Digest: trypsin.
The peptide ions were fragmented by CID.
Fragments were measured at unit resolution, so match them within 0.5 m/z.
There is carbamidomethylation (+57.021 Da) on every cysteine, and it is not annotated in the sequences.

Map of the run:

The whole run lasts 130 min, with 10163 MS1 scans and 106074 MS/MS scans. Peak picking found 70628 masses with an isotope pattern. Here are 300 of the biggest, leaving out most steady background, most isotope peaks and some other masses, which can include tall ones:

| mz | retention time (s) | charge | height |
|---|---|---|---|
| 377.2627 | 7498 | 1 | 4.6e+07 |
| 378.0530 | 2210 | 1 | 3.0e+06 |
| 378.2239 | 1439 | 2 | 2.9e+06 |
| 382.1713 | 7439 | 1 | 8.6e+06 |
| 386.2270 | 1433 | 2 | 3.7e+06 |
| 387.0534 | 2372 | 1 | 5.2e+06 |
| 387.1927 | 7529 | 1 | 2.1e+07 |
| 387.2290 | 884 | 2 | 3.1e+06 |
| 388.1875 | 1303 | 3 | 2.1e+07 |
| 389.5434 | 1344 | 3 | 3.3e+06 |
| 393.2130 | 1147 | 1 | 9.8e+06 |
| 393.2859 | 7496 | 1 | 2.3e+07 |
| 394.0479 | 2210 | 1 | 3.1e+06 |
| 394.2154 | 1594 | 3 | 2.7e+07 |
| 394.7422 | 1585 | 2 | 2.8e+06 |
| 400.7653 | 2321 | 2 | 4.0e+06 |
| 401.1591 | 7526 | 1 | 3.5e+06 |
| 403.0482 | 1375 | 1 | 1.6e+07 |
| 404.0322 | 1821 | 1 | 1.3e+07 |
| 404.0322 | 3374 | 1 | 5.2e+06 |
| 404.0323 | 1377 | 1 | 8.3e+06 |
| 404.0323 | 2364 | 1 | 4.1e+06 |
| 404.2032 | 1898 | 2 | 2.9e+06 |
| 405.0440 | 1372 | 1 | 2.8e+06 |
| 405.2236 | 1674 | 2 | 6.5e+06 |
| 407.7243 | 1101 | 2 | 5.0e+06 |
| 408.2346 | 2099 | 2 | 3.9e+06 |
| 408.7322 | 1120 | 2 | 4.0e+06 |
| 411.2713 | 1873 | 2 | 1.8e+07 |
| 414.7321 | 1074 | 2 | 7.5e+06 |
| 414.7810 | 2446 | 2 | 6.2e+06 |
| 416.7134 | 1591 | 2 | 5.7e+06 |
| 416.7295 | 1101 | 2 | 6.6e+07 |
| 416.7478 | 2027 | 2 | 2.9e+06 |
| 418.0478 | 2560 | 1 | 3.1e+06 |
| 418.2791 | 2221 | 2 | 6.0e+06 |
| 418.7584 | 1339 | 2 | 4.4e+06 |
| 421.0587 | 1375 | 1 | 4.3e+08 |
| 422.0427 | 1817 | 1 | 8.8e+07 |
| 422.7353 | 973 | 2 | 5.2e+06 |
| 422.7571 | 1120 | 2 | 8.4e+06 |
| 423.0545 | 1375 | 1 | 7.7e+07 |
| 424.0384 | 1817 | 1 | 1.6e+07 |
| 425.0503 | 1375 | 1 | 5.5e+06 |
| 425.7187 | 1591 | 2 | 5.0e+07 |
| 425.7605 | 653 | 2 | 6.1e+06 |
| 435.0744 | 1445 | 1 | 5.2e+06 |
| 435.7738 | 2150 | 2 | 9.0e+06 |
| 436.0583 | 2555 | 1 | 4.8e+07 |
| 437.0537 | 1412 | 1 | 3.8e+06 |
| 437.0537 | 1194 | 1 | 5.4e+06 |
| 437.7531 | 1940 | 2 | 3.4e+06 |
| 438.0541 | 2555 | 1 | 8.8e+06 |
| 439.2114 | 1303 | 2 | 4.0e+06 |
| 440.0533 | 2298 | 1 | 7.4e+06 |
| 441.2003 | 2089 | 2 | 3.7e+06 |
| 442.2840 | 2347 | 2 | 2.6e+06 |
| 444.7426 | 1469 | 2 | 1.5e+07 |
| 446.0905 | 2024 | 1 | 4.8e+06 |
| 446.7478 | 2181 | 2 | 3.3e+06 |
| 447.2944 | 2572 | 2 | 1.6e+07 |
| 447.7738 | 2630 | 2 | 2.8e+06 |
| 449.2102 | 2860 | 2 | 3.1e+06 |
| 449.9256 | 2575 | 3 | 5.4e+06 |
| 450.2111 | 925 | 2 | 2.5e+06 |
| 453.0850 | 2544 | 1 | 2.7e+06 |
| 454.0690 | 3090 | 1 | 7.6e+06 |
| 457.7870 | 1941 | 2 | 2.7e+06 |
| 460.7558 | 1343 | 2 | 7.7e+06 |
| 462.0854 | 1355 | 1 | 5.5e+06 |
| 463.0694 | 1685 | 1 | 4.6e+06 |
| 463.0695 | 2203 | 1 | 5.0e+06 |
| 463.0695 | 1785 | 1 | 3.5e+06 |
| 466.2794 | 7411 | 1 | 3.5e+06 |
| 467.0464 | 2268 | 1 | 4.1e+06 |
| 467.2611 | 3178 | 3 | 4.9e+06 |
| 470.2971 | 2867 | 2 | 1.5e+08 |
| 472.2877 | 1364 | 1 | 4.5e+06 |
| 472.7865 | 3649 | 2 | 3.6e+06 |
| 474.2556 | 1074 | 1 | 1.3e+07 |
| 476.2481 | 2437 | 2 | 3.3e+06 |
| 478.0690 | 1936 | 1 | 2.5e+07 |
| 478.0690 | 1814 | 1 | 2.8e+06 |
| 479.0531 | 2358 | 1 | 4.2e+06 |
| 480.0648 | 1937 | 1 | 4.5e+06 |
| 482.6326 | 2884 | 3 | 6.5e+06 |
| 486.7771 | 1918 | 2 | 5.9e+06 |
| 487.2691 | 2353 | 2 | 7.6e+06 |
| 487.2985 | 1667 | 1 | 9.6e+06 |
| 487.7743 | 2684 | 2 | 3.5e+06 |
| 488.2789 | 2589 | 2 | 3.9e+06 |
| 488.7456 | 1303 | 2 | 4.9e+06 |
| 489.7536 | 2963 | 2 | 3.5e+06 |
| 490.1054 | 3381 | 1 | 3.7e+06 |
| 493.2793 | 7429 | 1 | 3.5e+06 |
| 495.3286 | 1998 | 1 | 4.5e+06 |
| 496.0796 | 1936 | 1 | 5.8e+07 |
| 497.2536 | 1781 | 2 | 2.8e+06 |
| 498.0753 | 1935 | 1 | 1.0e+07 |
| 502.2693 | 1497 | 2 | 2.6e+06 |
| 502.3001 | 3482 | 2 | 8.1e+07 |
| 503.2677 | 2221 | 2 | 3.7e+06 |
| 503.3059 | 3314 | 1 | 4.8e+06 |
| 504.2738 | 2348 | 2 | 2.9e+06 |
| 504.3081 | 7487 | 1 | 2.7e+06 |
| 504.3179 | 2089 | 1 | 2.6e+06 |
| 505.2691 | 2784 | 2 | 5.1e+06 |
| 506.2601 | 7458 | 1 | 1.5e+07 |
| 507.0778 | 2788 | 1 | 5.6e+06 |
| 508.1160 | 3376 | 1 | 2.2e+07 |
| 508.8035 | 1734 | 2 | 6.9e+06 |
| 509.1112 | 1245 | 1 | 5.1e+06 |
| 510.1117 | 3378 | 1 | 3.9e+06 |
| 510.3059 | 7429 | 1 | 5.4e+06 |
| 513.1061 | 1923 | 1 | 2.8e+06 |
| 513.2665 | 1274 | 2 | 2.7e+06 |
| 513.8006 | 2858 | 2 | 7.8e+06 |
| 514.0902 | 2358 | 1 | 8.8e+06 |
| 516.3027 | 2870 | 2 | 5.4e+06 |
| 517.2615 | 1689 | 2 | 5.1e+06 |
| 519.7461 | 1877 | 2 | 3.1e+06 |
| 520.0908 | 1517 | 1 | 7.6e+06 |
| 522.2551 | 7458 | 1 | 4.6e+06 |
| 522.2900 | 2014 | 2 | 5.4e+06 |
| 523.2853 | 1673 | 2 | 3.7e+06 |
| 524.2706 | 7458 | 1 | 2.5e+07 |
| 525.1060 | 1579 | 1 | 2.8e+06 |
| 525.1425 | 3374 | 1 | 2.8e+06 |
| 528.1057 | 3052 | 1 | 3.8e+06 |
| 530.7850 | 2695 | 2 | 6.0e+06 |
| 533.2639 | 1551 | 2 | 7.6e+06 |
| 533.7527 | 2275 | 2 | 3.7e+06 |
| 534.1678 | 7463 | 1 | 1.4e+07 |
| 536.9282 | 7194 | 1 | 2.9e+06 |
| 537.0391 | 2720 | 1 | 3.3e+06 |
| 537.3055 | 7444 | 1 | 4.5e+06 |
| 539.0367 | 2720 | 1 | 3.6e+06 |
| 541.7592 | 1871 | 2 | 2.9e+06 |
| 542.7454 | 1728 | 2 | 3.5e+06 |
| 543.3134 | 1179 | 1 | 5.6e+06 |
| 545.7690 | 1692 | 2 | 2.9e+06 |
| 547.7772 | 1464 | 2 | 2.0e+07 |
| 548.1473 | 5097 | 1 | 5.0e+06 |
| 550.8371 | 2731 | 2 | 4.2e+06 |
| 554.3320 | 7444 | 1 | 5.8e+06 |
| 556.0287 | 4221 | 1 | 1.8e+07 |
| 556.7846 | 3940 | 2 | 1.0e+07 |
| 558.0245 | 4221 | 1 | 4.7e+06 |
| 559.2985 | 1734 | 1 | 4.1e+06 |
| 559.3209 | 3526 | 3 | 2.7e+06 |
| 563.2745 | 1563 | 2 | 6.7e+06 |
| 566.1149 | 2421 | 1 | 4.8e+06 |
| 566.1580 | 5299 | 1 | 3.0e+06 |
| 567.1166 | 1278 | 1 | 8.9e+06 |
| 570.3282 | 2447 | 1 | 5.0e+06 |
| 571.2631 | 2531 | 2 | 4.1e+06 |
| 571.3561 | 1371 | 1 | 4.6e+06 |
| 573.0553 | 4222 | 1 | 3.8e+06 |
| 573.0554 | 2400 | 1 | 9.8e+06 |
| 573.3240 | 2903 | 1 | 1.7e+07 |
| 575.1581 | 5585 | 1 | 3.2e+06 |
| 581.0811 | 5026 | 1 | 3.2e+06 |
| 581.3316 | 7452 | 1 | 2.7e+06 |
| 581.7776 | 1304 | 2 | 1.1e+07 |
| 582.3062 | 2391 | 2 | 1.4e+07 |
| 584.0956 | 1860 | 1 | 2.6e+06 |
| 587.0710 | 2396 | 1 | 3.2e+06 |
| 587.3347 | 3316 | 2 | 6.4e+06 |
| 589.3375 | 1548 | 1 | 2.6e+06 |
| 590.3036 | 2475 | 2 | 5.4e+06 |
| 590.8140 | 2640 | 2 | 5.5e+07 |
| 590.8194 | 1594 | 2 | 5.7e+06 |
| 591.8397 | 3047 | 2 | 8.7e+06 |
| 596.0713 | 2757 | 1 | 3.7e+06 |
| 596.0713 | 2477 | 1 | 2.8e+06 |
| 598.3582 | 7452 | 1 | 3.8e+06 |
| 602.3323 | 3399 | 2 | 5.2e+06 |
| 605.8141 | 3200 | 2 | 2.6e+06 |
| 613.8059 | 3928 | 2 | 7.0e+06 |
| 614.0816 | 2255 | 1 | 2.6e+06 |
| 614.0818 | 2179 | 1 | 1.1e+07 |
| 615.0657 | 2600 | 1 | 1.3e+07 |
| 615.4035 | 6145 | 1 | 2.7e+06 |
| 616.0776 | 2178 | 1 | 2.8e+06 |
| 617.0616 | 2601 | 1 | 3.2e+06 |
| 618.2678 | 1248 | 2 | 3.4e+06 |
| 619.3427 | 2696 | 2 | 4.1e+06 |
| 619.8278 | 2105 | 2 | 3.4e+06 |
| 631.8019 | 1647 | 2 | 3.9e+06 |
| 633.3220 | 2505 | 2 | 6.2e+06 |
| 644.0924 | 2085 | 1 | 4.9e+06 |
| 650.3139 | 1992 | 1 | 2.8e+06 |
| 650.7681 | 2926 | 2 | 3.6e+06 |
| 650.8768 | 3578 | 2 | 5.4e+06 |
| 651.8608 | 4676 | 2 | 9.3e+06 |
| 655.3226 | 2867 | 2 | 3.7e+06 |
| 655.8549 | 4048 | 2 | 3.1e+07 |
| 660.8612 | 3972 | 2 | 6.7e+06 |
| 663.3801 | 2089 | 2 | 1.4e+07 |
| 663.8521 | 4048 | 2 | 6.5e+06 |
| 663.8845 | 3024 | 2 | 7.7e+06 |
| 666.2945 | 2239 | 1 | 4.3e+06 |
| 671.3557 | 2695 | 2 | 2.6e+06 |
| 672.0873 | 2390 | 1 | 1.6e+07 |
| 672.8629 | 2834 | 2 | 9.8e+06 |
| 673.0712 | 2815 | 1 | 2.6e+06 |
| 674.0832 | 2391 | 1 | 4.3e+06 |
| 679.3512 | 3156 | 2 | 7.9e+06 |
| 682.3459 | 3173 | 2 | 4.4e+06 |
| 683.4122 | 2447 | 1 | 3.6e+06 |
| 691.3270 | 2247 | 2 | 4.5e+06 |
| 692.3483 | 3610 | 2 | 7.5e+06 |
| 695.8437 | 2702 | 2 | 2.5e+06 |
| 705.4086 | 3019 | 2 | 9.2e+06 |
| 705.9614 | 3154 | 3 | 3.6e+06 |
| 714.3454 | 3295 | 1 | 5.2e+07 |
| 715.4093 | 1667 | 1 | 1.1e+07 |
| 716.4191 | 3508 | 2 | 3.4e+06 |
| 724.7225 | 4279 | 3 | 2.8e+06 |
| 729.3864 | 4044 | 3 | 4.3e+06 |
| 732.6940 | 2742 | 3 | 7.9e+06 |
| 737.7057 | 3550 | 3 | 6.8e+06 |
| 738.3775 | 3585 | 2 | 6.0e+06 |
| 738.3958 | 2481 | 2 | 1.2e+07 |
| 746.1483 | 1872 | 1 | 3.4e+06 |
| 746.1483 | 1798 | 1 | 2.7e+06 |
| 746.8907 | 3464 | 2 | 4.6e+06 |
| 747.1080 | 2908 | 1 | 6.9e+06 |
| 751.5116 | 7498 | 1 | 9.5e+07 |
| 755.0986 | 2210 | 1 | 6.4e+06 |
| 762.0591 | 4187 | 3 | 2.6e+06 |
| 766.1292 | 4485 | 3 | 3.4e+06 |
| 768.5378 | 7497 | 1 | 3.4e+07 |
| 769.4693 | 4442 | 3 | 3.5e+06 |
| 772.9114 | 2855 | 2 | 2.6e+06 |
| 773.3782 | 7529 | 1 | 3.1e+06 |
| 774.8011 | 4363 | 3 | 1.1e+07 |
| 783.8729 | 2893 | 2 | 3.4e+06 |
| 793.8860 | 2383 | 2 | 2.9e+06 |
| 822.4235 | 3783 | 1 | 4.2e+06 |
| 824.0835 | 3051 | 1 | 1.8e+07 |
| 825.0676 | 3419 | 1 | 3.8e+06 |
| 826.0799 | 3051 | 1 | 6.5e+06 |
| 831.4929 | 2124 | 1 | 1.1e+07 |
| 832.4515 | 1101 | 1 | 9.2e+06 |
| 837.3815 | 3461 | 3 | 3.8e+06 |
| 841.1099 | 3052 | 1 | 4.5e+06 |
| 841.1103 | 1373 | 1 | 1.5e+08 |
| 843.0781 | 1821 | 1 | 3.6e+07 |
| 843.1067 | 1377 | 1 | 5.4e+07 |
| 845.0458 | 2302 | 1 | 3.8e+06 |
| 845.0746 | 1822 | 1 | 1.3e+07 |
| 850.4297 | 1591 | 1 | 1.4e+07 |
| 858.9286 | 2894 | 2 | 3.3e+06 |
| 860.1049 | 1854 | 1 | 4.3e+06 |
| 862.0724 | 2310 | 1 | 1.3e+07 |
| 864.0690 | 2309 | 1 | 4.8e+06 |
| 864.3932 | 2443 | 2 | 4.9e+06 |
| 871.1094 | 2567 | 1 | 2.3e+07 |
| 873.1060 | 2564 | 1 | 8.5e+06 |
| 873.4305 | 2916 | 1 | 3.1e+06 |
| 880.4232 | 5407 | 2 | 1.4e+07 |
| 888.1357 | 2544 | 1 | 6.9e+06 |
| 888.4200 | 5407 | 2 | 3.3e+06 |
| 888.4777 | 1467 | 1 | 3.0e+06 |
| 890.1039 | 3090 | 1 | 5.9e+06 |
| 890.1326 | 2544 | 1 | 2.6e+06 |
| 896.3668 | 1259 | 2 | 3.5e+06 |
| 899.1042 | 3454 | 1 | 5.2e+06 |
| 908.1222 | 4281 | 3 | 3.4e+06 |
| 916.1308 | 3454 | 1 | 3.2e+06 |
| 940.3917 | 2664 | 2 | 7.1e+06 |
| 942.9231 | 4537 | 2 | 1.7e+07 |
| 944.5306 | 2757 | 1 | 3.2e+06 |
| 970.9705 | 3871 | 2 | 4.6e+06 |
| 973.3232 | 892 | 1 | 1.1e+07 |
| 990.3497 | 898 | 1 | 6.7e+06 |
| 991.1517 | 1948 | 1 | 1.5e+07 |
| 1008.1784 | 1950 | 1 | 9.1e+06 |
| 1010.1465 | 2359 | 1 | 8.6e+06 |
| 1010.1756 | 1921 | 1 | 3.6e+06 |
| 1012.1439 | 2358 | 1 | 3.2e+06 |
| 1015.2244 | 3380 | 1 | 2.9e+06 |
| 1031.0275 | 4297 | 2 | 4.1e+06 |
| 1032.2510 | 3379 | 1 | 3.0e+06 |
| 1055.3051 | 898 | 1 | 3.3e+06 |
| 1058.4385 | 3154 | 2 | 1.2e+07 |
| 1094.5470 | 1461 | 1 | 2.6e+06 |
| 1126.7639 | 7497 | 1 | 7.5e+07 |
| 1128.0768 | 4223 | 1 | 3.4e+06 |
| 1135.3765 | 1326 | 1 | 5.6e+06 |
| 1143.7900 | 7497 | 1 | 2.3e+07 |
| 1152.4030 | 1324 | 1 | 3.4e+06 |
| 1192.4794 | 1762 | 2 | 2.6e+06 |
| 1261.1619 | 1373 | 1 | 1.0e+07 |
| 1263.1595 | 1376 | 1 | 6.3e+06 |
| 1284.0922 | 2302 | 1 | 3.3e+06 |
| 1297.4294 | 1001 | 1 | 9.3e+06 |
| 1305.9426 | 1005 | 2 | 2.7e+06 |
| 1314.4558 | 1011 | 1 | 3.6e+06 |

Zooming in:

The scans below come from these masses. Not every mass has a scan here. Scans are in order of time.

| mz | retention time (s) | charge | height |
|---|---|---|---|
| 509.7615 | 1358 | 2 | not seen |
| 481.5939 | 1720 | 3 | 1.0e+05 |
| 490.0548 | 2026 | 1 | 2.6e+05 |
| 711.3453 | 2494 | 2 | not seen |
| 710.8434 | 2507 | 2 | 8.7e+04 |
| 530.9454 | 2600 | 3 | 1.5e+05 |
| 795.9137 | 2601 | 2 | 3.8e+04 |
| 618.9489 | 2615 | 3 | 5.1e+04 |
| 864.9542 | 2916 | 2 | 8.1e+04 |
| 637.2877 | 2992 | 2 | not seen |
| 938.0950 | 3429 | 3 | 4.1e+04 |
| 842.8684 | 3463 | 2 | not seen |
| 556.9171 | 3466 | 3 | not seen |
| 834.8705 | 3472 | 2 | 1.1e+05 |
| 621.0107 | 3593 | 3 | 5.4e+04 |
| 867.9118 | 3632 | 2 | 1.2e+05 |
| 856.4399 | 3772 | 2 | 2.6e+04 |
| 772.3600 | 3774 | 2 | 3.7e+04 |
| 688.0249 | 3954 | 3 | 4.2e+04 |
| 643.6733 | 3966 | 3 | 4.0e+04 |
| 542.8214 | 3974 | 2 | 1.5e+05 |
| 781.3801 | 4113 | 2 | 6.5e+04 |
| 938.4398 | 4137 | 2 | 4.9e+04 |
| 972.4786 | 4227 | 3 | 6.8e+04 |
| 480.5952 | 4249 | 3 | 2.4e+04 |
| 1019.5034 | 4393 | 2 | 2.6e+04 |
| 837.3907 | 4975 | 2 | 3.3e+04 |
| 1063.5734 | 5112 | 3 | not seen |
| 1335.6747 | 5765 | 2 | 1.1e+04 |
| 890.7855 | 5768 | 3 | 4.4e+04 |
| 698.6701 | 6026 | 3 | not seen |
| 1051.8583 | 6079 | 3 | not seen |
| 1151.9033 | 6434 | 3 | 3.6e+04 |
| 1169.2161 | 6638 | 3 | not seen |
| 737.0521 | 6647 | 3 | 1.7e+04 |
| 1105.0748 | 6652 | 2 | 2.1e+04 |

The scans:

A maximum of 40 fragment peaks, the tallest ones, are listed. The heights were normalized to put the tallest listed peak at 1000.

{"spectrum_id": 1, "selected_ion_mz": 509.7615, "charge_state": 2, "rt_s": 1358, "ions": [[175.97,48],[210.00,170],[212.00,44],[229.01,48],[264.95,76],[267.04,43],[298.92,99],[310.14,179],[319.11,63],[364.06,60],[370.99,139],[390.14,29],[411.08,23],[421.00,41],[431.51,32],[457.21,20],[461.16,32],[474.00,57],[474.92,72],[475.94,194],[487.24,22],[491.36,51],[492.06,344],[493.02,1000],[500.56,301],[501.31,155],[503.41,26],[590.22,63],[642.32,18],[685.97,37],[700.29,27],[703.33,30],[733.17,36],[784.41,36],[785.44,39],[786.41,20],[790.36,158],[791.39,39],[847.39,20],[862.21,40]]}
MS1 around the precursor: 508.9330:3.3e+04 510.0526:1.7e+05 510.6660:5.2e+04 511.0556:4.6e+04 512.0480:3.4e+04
Best candidate: VESIEAAGSR (0.99)
Peaks accounted for: 229.01 b2; 319.11 y3; 390.14 y4; 411.08 b4-H2O; 461.16 y5; 500.56 parent-H2O(2+); 590.22 y6; 700.29 b7; 703.33 y7; 790.36 y8; 791.39 y8 M+1

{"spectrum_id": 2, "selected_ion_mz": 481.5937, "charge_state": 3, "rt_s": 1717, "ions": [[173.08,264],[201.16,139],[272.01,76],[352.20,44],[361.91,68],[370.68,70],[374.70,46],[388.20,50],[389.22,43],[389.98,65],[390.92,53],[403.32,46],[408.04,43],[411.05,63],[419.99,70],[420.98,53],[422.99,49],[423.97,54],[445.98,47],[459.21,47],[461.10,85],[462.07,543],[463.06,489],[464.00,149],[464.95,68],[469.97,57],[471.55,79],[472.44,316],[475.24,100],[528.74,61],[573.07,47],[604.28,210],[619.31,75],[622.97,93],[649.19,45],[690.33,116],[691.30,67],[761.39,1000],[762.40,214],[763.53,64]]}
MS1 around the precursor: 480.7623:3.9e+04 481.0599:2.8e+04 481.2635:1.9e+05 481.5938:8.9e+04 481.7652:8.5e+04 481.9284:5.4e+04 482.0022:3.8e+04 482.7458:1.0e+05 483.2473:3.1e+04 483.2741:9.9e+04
Best candidate: KHIEMTVSELQK (0.90)
Peaks accounted for: 352.20 y6(2+); 370.68 b6(2+); 388.20 y3; 604.28 y5

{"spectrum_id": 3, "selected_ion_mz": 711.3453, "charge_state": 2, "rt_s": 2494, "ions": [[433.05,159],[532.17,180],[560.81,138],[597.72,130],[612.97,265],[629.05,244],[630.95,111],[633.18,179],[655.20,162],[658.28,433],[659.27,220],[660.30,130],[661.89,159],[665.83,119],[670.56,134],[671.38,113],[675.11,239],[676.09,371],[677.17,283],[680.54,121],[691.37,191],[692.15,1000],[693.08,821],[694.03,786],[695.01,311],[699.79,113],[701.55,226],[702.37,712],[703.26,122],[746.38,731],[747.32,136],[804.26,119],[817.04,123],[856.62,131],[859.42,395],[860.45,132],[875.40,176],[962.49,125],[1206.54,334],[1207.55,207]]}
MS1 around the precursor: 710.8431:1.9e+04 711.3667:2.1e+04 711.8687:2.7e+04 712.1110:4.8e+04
Best candidate: SSEEEIEAEAKAK picked at isotope +1 (0.60) or KETTTSVGAEQDR (0.10) or other (0.30)
More than one sequence is compatible with the scan.
Peaks accounted for under the best match: 433.05 b4; 675.11 b6; 746.38 y7; 747.32 y7 M+1; 804.26 b7; 859.42 y8; 860.45 y8 M+1; 875.40 b8

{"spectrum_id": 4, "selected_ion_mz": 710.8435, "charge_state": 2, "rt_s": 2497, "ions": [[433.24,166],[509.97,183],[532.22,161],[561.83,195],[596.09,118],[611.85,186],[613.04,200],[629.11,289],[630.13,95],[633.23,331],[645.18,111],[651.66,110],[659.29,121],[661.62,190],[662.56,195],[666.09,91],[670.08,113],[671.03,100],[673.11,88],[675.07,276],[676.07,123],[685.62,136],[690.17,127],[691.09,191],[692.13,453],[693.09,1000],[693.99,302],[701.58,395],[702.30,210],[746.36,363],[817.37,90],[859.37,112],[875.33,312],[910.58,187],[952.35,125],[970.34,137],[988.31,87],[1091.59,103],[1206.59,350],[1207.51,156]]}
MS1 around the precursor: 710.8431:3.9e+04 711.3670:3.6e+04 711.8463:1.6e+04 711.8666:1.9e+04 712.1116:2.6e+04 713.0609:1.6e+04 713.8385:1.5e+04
Best candidate: SSEEEIEAEAKAK (0.45) or other (0.55)
Peaks accounted for: 433.24 b4; 675.07 b6; 676.07 b6 M+1; 701.58 parent-H2O(2+); 746.36 y7; 859.37 y8; 875.33 b8; 988.31 y9

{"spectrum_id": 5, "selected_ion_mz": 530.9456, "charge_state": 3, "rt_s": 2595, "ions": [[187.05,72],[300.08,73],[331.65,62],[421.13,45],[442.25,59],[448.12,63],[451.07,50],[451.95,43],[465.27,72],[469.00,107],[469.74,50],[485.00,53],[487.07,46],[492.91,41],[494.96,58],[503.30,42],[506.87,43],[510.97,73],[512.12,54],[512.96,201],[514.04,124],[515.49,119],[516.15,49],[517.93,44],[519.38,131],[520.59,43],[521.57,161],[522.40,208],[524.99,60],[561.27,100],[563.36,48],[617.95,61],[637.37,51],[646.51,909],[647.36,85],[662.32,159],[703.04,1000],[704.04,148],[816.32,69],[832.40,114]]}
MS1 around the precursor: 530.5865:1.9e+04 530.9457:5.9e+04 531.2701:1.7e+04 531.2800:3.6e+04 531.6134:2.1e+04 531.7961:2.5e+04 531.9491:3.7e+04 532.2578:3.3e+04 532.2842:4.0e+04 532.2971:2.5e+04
Best candidate: DALGESDKITLETAK (0.99)
Peaks accounted for: 187.05 b2; 300.08 b3; 331.65 y6(2+); 448.12 y4; 465.27 b9(2+); 469.00 y13(3+); 515.49 b10(2+); 561.27 y5; 617.95 y11(2+); 646.51 y12(2+); 662.32 y6; 703.04 y13(2+); 816.32 b8

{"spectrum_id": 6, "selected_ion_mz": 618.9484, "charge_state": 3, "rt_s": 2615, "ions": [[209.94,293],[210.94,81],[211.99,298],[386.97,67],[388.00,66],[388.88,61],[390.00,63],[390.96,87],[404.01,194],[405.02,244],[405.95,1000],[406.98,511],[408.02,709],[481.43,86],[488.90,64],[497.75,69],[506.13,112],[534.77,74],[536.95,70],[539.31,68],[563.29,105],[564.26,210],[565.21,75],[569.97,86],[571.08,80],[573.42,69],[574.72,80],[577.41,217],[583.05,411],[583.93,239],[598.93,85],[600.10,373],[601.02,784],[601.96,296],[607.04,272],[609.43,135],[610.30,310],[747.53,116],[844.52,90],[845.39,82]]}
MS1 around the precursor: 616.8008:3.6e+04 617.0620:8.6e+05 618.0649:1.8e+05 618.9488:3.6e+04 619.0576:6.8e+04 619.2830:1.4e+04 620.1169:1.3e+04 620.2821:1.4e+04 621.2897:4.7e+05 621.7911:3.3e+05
Best candidate: unassigned

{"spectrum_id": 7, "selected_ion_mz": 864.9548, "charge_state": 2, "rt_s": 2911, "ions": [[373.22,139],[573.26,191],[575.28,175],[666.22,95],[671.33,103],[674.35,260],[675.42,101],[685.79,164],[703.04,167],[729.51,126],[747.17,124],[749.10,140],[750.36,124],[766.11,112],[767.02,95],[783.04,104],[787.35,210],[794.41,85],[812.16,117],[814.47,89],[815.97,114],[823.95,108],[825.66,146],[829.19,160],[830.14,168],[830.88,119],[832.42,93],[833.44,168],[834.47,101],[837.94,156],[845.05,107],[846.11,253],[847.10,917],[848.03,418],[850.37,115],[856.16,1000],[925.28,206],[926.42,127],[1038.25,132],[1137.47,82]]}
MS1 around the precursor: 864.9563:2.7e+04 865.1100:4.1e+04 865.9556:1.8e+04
Best candidate: QQIDDTQIIVTTPEK (0.90)
Peaks accounted for: 373.22 y3; 575.28 y5; 674.35 y6; 675.42 y6 M+1; 787.35 y7; 856.16 parent-H2O(2+); 1137.47 b10-NH3

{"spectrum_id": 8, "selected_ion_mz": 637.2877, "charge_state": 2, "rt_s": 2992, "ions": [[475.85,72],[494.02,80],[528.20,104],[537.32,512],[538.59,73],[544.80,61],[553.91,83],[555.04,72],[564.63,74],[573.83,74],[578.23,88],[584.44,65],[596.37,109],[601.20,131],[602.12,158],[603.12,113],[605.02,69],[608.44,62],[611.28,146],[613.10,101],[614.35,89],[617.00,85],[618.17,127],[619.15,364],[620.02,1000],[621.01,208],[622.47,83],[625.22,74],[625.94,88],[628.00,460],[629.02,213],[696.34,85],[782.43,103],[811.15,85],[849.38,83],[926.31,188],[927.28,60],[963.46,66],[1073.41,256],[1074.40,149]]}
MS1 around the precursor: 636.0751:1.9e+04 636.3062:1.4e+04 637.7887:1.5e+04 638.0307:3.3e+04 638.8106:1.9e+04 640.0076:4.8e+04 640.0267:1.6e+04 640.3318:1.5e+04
Best candidate: SLFDDTQEYR (0.70) or other (0.30)
Peaks accounted for: 537.32 y8(2+); 578.23 b5; 628.00 parent-H2O(2+); 696.34 y5; 926.31 y7; 927.28 y7 M+1; 1073.41 y8; 1074.40 y8 M+1

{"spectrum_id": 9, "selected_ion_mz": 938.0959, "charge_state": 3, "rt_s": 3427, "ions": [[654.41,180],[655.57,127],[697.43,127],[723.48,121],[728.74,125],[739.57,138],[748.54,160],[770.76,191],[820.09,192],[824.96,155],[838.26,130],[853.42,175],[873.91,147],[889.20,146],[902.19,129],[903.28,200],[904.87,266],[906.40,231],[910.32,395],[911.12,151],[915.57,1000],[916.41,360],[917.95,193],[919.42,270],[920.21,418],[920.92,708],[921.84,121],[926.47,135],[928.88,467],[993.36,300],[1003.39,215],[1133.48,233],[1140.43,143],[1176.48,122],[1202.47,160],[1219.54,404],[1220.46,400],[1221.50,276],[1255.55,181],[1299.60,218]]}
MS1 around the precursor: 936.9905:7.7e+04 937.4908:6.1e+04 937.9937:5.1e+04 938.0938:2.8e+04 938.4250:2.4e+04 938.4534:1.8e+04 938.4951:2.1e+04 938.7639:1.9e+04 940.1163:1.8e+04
Best candidate: TLGTGQAHSNDFSQIN[Deamidated]FSDEDATLDK (0.40) or TLGTGQAHSNDFSQINFSDEDATLDK picked at isotope +1 (0.25) or TLGTGQAHSN[Deamidated]DFSQINFSDEDATLDK (0.10) or other (0.25)
The extra dalton could be deamidation or an isotope peak.
Peaks accounted for under the best match: 853.42 b9; 906.40 y8; 910.32 b17(2+); 993.36 y9; 1133.48 b21(2+); 1140.43 y10; 1219.54 b23(2+); 1255.55 y11; 1299.60 y24(2+)

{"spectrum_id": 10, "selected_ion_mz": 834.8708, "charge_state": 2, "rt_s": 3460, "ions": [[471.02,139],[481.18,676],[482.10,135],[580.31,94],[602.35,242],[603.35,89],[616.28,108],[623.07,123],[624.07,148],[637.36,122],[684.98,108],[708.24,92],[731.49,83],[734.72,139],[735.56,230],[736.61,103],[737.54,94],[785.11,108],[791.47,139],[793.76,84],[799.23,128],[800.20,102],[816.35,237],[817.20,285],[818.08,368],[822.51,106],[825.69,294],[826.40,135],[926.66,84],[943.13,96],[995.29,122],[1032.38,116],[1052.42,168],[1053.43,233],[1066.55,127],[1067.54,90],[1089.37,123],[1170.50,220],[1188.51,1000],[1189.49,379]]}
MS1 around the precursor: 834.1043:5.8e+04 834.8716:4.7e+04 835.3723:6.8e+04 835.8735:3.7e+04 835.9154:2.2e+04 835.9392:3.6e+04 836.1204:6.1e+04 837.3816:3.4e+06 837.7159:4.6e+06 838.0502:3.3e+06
Best candidate: ALDGDMATDAAGVPMPH (0.99)
Peaks accounted for: 481.18 y4; 482.10 y4 M+1; 580.31 y5; 637.36 y6; 708.24 y7; 825.69 parent-H2O(2+); 995.29 y10; 1032.38 b11; 1066.55 y11; 1067.54 y11 M+1; 1089.37 b12; 1170.50 b13-H2O; 1188.51 b13; 1189.49 b13 M+1

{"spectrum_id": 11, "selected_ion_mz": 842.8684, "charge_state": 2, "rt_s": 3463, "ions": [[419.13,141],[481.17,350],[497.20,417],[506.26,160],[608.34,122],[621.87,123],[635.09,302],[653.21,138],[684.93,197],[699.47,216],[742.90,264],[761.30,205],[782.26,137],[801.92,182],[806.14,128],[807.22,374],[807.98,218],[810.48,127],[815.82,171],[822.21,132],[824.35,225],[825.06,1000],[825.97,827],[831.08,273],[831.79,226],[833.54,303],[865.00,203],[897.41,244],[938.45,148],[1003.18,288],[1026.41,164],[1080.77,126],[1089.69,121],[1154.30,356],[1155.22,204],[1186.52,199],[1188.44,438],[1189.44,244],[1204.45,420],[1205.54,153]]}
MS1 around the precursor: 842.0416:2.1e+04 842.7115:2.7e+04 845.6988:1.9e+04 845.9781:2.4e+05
Best candidate: unidentified

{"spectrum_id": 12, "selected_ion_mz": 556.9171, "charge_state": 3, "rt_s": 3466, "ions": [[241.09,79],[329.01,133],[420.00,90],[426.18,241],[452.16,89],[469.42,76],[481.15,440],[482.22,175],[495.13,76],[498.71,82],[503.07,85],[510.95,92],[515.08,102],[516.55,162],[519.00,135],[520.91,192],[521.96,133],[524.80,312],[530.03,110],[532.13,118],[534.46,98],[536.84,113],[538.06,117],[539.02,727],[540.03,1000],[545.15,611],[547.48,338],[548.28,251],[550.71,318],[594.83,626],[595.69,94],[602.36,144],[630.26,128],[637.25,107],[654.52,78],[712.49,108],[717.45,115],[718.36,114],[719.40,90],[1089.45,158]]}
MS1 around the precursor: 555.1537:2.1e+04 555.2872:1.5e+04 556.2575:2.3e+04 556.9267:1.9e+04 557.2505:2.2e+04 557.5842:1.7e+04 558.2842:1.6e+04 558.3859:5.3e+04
The same neutral mass as scan 10, at another charge and at about the same time. Recurring here: that scan's b12, y4 and y6.
Best candidate: ALDGDMATDAAGVPMPH (0.80) or other (0.20)
Peaks accounted for: 241.09 y4(2+); 481.15 y4; 482.22 y4 M+1; 498.71 y10(2+); 516.55 b11(2+); 524.80 y11-H2O(2+); 545.15 b12(2+); 594.83 b13(2+); 637.25 y6; 1089.45 b12

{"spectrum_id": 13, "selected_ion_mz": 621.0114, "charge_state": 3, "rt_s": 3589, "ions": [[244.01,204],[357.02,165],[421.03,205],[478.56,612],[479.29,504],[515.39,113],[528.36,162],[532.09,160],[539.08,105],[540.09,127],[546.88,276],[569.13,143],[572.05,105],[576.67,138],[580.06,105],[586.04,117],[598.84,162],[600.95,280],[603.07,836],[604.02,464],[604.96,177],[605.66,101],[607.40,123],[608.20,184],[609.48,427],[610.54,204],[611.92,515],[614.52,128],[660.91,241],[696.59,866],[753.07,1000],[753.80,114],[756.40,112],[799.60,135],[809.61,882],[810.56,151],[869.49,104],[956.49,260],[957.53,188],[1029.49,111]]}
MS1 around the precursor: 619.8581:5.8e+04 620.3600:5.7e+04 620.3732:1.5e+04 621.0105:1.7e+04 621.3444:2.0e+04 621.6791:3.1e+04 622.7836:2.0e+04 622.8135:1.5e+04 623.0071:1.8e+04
Best candidate: DQLLALDPLDKDHVIR (0.45) or DQLIALDPLDKDHVIR (0.45)
Leucine and isoleucine cannot be told apart here.
Peaks accounted for under the best match: 244.01 b2; 357.02 b3; 540.09 y14(3+); 546.88 y9(2+); 603.07 b11-H2O(2+); 611.92 b11(2+); 696.59 y12(2+); 753.07 y13(2+); 809.61 y14(2+)

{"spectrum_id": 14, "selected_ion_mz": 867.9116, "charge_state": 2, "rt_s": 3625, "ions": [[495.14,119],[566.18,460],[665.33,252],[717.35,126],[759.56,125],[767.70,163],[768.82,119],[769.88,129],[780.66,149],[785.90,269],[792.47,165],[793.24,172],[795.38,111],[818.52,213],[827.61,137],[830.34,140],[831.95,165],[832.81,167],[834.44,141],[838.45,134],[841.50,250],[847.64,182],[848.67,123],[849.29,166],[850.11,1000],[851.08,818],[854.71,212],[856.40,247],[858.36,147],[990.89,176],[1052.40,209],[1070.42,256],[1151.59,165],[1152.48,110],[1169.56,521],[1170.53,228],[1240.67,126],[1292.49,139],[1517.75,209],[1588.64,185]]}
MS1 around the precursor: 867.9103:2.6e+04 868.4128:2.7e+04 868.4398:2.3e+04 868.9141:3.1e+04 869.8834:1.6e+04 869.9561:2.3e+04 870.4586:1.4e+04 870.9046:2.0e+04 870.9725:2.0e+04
Best candidate: ITIDPDDQTAVANYAQ (0.90)
Peaks accounted for: 495.14 y4; 566.18 y5; 665.33 y6; 1052.40 b10-H2O; 1070.42 b10; 1151.59 b11-H2O; 1169.56 b11; 1170.53 b11 M+1; 1240.67 b12; 1292.49 y12; 1517.75 b14; 1588.64 b15

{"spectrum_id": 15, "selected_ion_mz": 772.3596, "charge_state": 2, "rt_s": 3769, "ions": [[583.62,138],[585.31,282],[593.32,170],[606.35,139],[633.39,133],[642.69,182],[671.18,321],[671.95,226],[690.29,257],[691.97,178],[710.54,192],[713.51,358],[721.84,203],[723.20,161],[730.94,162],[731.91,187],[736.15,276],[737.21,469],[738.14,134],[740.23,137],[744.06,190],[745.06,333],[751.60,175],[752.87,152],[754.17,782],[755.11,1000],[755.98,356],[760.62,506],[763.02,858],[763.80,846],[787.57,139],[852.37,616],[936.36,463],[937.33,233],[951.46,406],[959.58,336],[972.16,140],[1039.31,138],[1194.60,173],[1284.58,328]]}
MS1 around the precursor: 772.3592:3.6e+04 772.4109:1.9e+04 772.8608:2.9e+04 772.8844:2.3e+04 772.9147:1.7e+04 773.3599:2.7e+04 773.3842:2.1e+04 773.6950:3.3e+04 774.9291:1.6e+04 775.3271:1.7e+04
Best candidate: TTFNEVDMTNLMK (0.99)
Peaks accounted for: 593.32 b5; 606.35 y5; 671.18 y11(2+); 721.84 y12(2+); 737.21 y6; 738.14 y6 M+1; 763.02 parent-H2O(2+); 852.37 y7; 951.46 y8; 1039.31 b9; 1194.60 y10

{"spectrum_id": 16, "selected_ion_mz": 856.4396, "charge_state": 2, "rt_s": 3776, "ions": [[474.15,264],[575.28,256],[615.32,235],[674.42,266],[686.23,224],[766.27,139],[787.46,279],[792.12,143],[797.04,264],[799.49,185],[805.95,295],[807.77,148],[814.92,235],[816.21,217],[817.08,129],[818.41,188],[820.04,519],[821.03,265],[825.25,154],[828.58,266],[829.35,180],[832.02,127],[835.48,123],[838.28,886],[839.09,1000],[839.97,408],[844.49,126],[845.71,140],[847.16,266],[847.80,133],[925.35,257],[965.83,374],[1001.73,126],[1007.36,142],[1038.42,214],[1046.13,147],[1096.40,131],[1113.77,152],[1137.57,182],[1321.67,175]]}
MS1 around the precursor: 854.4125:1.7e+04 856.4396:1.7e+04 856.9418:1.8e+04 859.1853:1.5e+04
Against scan 7, this peptide measures about 17.03 Da lighter. The peaks in common include scan 7's y5, y6 and y7.
Best candidate: [Gln->pyro-Glu]-QQIDDTQIIVTTPEK (0.90)
Peaks accounted for: 474.15 y4; 575.28 y5; 674.42 y6; 787.46 y7; 925.35 b8; 1038.42 b9; 1137.57 b10; 1321.67 b12-H2O

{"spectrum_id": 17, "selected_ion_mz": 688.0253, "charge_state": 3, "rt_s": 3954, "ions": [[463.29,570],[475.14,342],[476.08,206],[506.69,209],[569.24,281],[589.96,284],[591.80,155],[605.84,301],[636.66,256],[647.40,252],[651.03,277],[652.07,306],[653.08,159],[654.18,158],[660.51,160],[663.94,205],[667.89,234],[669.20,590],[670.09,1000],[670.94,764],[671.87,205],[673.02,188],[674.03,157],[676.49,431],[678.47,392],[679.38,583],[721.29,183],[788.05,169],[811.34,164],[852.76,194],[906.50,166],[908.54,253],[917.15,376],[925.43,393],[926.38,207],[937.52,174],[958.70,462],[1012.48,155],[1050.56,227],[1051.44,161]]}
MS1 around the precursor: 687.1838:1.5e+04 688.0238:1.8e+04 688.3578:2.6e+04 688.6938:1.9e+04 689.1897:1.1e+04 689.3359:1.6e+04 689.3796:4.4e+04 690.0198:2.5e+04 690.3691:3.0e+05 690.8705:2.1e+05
Best candidate: TQVAGFLYGLSPQDNPQVK (0.90)
Peaks accounted for: 463.29 y8(2+); 506.69 y9(2+); 569.24 b11(2+); 591.80 y11(2+); 811.34 y7-NH3; 917.15 y17(2+); 925.43 y8; 926.38 y8 M+1; 937.52 b9; 958.70 b18(2+); 1012.48 y9; 1050.56 b10; 1051.44 b10 M+1

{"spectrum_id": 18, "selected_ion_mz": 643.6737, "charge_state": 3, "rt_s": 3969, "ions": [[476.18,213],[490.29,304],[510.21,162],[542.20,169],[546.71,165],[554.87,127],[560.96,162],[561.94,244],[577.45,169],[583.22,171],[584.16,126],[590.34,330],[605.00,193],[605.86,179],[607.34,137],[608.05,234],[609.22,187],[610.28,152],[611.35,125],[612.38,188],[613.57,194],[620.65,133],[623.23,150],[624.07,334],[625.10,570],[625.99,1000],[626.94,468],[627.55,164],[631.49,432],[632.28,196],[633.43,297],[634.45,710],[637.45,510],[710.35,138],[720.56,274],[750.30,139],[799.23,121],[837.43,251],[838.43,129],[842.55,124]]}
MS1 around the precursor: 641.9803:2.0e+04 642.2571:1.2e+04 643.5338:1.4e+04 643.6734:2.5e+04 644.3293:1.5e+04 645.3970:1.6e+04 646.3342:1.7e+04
Best candidate: GQKPVPGTDVISLFEDAR (0.99)
Peaks accounted for: 490.29 y4; 510.21 b5; 590.34 b12(2+); 607.34 b6; 633.43 y11(2+); 637.45 y5; 710.35 y13(2+); 720.56 b14(2+); 750.30 y6; 837.43 y7; 838.43 y7 M+1; 842.55 b16(2+)

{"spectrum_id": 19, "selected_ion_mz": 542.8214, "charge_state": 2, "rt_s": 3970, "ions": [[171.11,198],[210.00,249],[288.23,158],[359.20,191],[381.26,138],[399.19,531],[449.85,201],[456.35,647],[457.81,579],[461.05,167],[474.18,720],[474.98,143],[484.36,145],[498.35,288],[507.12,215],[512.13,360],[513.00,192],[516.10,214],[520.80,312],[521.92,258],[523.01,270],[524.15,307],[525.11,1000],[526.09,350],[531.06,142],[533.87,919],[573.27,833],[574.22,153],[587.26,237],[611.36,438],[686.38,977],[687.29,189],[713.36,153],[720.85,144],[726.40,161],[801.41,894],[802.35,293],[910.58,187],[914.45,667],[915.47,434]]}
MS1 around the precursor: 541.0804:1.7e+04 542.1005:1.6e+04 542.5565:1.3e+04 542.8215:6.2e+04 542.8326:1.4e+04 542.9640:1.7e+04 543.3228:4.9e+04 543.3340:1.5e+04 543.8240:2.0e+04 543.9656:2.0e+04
Best candidate: VAIDLVDALR (0.99)
Peaks accounted for: 171.11 b2; 288.23 y2; 359.20 y3; 381.26 b4-H2O; 399.19 b4; 457.81 y8(2+); 474.18 y4; 474.98 y4 M+1; 484.36 y9-H2O(2+) or a5; 512.13 b5; 533.87 parent-H2O(2+); 573.27 y5; 574.22 y5 M+1; 611.36 b6; 686.38 y6; 687.29 y6 M+1; 726.40 b7; 801.41 y7; 802.35 y7 M+1; 910.58 b9; 914.45 y8; 915.47 y8 M+1

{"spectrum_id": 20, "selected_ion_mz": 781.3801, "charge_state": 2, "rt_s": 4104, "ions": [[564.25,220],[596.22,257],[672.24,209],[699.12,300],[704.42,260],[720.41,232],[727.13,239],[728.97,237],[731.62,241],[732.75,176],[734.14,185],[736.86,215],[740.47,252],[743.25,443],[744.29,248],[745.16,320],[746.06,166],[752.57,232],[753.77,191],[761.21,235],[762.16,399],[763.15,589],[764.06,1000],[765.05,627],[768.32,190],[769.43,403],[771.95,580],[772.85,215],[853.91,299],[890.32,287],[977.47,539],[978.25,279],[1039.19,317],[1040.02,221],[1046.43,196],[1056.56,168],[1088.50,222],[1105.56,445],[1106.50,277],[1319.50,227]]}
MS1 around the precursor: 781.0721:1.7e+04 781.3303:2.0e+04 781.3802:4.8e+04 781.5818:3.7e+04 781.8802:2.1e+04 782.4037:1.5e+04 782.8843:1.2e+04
Best candidate: LEDVQSFFTQYGK (0.99)
Peaks accounted for: 596.22 y5; 672.24 b6; 743.25 y6; 744.29 y6 M+1; 771.95 parent-H2O(2+); 890.32 y7; 977.47 y8; 1088.50 y9-NH3; 1105.56 y9; 1106.50 y9 M+1; 1319.50 y11

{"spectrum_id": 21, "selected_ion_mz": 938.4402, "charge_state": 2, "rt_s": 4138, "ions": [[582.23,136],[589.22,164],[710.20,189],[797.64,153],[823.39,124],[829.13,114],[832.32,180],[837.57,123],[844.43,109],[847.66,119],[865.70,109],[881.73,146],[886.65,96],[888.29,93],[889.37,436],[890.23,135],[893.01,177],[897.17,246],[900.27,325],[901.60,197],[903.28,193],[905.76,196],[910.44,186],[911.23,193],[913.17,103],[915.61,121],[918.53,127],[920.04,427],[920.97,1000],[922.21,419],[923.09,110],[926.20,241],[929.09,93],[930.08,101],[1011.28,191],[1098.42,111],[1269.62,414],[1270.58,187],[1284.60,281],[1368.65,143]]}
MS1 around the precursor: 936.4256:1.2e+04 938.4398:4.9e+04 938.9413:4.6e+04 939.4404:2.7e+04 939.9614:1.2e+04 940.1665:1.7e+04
Best candidate: MAGTFVGNSTSIQEMFR (0.99)
Peaks accounted for: 582.23 y4; 589.22 b6-H2O; 710.20 y5; 823.39 y6; 837.57 y15(2+); 910.44 y7; 1098.42 y9; 1269.62 y11; 1270.58 y11 M+1; 1368.65 y12

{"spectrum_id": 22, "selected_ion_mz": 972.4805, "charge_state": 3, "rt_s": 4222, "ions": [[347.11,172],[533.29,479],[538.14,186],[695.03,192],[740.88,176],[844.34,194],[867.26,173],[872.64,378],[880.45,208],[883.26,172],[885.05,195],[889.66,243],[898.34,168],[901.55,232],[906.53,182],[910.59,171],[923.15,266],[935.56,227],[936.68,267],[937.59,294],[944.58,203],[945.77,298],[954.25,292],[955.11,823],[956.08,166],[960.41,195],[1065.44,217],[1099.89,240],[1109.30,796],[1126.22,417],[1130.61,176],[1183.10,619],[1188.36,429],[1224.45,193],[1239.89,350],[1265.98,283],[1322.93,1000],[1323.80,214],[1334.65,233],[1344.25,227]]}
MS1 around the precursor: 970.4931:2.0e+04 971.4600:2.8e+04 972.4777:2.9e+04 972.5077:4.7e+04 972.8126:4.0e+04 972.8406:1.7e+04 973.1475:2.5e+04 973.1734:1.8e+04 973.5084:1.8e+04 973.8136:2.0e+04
Best candidate: [Acetyl]-AASPTASASGSAAAAAAAASEANDGPTLSVVTK (0.90)
Peaks accounted for: 347.11 y3; 533.29 y5; 740.88 b19-H2O(2+); 844.34 y8; 901.55 y9; 1065.44 y24(2+); 1109.30 y25(2+); 1130.61 y11; 1183.10 b28-H2O(2+); 1188.36 y27(2+); 1322.93 y30(2+); 1334.65 b31(2+)

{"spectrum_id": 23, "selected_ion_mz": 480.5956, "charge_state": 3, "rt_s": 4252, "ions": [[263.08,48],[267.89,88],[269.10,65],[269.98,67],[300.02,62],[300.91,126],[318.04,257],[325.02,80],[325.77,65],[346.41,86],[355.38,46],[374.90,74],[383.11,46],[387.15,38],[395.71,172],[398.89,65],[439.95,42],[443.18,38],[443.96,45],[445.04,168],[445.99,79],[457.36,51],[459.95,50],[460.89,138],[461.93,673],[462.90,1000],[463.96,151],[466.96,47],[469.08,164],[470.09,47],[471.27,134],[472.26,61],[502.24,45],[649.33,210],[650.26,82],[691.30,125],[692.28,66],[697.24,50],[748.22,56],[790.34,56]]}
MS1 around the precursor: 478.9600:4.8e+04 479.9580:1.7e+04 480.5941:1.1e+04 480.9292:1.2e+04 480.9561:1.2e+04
Best candidate: SQIQAYVFDVIR picked at isotope +1 (0.80) or other (0.20)
Peaks accounted for: 346.41 b6(2+); 374.90 y6(2+); 395.71 b7(2+); 457.36 b4; 469.08 b8(2+); 502.24 y4; 649.33 y5; 650.26 y5 M+1; 691.30 b6; 692.28 b6 M+1; 790.34 b7

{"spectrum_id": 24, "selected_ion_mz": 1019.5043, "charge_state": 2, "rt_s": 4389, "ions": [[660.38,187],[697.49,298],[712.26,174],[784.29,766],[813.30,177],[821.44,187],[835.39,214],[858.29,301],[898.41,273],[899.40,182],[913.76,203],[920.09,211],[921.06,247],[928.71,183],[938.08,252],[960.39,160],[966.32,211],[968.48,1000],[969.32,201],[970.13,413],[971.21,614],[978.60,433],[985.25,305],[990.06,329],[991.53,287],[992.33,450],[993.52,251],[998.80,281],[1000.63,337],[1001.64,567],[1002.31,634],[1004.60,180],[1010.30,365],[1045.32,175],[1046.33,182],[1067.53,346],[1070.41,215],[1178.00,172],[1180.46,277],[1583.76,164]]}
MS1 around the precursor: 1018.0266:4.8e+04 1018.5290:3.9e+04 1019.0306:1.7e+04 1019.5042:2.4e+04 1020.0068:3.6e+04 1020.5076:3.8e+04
Best candidate: [Gln->pyro-Glu]-QMGLSDQDIVALSGGHTLGR (0.90)
Peaks accounted for: 697.49 y7; 712.26 y14(2+); 784.29 y8; 813.30 y16(2+); 858.29 b8; 898.41 y18(2+); 968.48 y10; 969.32 y10 M+1; 971.21 b9; 1010.30 parent-H2O(2+); 1067.53 y11; 1070.41 b10

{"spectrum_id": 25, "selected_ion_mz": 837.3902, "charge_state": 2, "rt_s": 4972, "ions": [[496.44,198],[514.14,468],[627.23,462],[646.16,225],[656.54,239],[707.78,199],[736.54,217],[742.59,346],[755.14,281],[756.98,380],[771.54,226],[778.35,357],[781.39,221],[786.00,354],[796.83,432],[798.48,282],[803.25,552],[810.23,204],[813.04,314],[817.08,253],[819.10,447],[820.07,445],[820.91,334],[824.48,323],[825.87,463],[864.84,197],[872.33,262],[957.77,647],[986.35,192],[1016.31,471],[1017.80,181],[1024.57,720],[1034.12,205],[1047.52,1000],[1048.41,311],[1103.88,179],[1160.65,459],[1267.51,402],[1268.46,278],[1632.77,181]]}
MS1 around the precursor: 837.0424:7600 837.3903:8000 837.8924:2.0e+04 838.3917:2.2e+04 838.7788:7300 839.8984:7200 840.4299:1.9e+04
Best candidate: [Gln->pyro-Glu]-QLSAMLDEDPALMEK (0.99)
Peaks accounted for: 514.14 b5; 627.23 b6; 646.16 y11(2+); 803.25 y7; 986.35 b9; 1047.52 y9; 1048.41 y9 M+1; 1160.65 y10; 1267.51 b12; 1268.46 b12 M+1

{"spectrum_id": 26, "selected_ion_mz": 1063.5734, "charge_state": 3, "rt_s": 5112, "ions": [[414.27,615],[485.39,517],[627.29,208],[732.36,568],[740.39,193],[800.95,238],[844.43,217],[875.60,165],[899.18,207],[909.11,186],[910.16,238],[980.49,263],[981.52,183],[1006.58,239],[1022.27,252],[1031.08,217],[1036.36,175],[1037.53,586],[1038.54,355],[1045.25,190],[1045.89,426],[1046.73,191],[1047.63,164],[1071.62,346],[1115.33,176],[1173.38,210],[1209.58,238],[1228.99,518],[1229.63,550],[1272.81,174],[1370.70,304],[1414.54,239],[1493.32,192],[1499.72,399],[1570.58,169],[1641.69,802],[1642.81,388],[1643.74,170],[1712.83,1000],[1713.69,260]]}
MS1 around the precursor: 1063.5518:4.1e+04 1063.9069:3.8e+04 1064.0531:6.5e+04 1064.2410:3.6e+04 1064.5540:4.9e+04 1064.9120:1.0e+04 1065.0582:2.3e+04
Best candidate: IVLAASGVDHNELVSIAEPLLSDIPTATGTGK (0.90)
Peaks accounted for: 732.36 y8; 800.95 b16-H2O(2+); 910.16 b18(2+); 1071.62 b21(2+); 1115.33 b22(2+); 1229.63 b24(2+); 1370.70 y14; 1414.54 b28(2+); 1493.32 b30(2+); 1499.72 y15; 1570.58 y16

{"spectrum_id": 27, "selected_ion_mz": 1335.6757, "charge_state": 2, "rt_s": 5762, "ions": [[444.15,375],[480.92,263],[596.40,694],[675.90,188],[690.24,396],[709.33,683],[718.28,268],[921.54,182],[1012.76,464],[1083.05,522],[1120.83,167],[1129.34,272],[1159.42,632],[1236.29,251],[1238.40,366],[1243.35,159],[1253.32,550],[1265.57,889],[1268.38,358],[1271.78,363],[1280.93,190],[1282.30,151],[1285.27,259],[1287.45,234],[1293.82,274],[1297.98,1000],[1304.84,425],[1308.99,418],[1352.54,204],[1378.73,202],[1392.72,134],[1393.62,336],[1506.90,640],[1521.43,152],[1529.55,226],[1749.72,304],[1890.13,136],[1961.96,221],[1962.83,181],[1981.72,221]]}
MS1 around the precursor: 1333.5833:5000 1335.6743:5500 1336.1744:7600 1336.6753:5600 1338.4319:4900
Best candidate: GFM[Oxidation]ADDQLAEALDGADLVIIPAGVPR (0.90)
Peaks accounted for: 596.40 y6; 709.33 y7; 921.54 y9; 1392.72 y14; 1393.62 b13; 1521.43 b15; 1749.72 b17; 1890.13 y19; 1961.96 b19; 1962.83 b19 M+1

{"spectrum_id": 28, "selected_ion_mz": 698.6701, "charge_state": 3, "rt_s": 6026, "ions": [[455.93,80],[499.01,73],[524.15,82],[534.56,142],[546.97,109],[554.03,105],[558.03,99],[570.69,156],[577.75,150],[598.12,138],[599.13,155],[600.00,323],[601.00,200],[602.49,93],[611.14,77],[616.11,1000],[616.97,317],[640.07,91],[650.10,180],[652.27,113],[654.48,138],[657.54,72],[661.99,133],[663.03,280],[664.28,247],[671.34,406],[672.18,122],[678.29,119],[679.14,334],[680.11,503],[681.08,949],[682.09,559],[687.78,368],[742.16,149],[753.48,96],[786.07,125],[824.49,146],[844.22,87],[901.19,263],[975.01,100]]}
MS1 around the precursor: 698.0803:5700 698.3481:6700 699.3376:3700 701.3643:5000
Best candidate: NPGSDIAAEAAAAMAAASMVFK (0.60) or other (0.40)
Peaks accounted for: 524.15 y4; 664.28 y6-H2O; 671.34 b15(2+); 753.48 y7; 786.07 b18(2+); 824.49 y8; 901.19 b20(2+)

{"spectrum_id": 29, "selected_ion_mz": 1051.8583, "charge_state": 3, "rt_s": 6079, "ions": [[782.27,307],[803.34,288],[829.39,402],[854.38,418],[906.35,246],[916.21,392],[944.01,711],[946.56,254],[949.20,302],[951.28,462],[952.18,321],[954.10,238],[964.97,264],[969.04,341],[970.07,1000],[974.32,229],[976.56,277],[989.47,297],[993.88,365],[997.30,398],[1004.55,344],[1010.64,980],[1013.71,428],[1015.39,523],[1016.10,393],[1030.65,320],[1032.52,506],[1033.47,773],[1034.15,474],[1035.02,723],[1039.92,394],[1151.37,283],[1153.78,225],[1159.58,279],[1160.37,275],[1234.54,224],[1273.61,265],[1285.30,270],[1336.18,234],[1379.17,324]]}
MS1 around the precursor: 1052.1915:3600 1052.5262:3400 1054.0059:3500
Best candidate: AIEAEAFDAAAVTGGAAASVEEGIEALQLYSK picked at isotope +1 (0.60) or other (0.40)
Peaks accounted for: 854.38 y16(2+); 951.28 y8; 989.47 b10; 1153.78 y24(2+); 1159.58 b12; 1379.17 b29(2+)

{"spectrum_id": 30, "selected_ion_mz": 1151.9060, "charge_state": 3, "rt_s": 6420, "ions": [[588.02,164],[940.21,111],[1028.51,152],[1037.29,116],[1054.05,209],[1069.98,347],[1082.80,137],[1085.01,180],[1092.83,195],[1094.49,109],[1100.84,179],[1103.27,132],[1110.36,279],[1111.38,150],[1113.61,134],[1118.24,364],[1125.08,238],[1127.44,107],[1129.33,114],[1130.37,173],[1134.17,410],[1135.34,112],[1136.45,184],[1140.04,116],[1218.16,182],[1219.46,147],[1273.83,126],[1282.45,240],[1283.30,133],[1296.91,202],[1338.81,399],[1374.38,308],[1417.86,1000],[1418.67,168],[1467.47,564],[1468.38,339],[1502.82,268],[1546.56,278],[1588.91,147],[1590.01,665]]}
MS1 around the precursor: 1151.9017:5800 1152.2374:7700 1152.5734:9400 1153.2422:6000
Best candidate: FQSSAVSALQEAAEAYLVGLFEDTNLCAIHAK (0.90)
Peaks accounted for: 1082.80 y19(2+); 1103.27 y31(3+); 1118.24 y20(2+); 1218.16 y22(2+); 1219.46 b12; 1282.45 y23(2+); 1338.81 y24(2+); 1374.38 y25(2+); 1417.86 y26(2+); 1467.47 y27(2+); 1502.82 y28(2+); 1546.56 y29(2+); 1588.91 y14; 1590.01 y30(2+)

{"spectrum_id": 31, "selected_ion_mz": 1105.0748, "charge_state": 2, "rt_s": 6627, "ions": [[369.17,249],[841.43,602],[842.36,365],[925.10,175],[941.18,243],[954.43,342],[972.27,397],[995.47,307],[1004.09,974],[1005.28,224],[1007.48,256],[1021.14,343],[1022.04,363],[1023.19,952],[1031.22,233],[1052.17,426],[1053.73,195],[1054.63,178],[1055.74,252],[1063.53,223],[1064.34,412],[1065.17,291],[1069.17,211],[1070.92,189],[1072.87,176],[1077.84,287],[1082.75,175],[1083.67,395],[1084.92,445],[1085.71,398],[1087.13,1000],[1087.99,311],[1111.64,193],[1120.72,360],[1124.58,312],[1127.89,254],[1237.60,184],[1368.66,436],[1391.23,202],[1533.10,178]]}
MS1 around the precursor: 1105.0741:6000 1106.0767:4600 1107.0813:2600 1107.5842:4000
Best candidate: DSPGGPWQFIGLLPLFDPPR (0.90)
Peaks accounted for: 369.17 y3; 841.43 y7; 842.36 y7 M+1; 954.43 y8; 972.27 b9; 1004.09 y18(2+); 1124.58 y10; 1237.60 y11 or b12-H2O; 1368.66 b13

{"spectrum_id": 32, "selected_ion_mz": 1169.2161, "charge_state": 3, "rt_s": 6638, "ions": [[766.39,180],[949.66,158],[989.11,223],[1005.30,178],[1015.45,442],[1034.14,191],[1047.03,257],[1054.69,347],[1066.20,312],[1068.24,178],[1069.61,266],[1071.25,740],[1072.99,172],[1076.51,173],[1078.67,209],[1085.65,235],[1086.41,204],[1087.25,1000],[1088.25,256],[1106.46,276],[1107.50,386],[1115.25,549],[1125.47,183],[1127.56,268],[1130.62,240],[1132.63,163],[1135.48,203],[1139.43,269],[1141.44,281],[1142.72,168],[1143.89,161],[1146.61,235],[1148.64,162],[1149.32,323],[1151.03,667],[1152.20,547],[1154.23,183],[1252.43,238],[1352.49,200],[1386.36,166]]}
Best candidate: EAFVDDDFELAAELYTQAIEAGPATAELYADR picked at isotope +1 (0.40) or other (0.60)
Peaks accounted for: 766.39 y6; 1015.45 b18(2+); 1068.24 b9; 1071.25 b19(2+); 1106.46 y10; 1146.61 y11-NH3; 1252.43 b11

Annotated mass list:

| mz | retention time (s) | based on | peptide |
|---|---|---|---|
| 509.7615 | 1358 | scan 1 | VESIEAAGSR |
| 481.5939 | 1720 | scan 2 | KHIEMTVSELQK |
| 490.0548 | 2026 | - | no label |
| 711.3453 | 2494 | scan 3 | SSEEEIEAEAKAK picked at isotope +1 (uncertain) |
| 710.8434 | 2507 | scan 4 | SSEEEIEAEAKAK (only a guess) |
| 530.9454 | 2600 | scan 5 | DALGESDKITLETAK |
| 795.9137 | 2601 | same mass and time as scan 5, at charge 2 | DALGESDKITLETAK |
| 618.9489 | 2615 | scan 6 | no label |
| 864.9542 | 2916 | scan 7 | QQIDDTQIIVTTPEK |
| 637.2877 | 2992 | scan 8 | SLFDDTQEYR (uncertain) |
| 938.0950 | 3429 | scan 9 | TLGTGQAHSNDFSQIN[Deamidated]FSDEDATLDK (only a guess) |
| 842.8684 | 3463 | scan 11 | no label |
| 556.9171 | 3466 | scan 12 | ALDGDMATDAAGVPMPH (uncertain) |
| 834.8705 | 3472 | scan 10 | ALDGDMATDAAGVPMPH |
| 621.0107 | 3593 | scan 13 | DQLLALDPLDKDHVIR (I or L uncertain) |
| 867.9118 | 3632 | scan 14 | ITIDPDDQTAVANYAQ |
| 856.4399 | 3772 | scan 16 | [Gln->pyro-Glu]-QQIDDTQIIVTTPEK |
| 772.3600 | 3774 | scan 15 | TTFNEVDMTNLMK |
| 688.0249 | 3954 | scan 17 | TQVAGFLYGLSPQDNPQVK |
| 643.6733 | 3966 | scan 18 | GQKPVPGTDVISLFEDAR |
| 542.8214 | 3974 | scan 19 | VAIDLVDALR |
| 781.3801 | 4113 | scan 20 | LEDVQSFFTQYGK |
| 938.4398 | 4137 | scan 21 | MAGTFVGNSTSIQEMFR |
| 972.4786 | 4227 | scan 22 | [Acetyl]-AASPTASASGSAAAAAAAASEANDGPTLSVVTK |
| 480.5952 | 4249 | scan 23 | SQIQAYVFDVIR picked at isotope +1 (uncertain) |
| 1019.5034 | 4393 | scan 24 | [Gln->pyro-Glu]-QMGLSDQDIVALSGGHTLGR |
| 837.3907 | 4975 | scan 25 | [Gln->pyro-Glu]-QLSAMLDEDPALMEK |
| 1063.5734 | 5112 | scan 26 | IVLAASGVDHNELVSIAEPLLSDIPTATGTGK |
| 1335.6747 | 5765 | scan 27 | GFM[Oxidation]ADDQLAEALDGADLVIIPAGVPR |
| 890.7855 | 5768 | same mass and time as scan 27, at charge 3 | GFM[Oxidation]ADDQLAEALDGADLVIIPAGVPR |
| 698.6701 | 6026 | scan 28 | NPGSDIAAEAAAAMAAASMVFK (uncertain) |
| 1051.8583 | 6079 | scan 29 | AIEAEAFDAAAVTGGAAASVEEGIEALQLYSK picked at isotope +1 (uncertain) |
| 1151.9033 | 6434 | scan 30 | FQSSAVSALQEAAEAYLVGLFEDTNLCAIHAK |
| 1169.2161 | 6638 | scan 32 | EAFVDDDFELAAELYTQAIEAGPATAELYADR picked at isotope +1 (only a guess) |
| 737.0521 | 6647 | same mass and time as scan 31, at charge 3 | DSPGGPWQFIGLLPLFDPPR |
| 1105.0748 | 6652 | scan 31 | DSPGGPWQFIGLLPLFDPPR |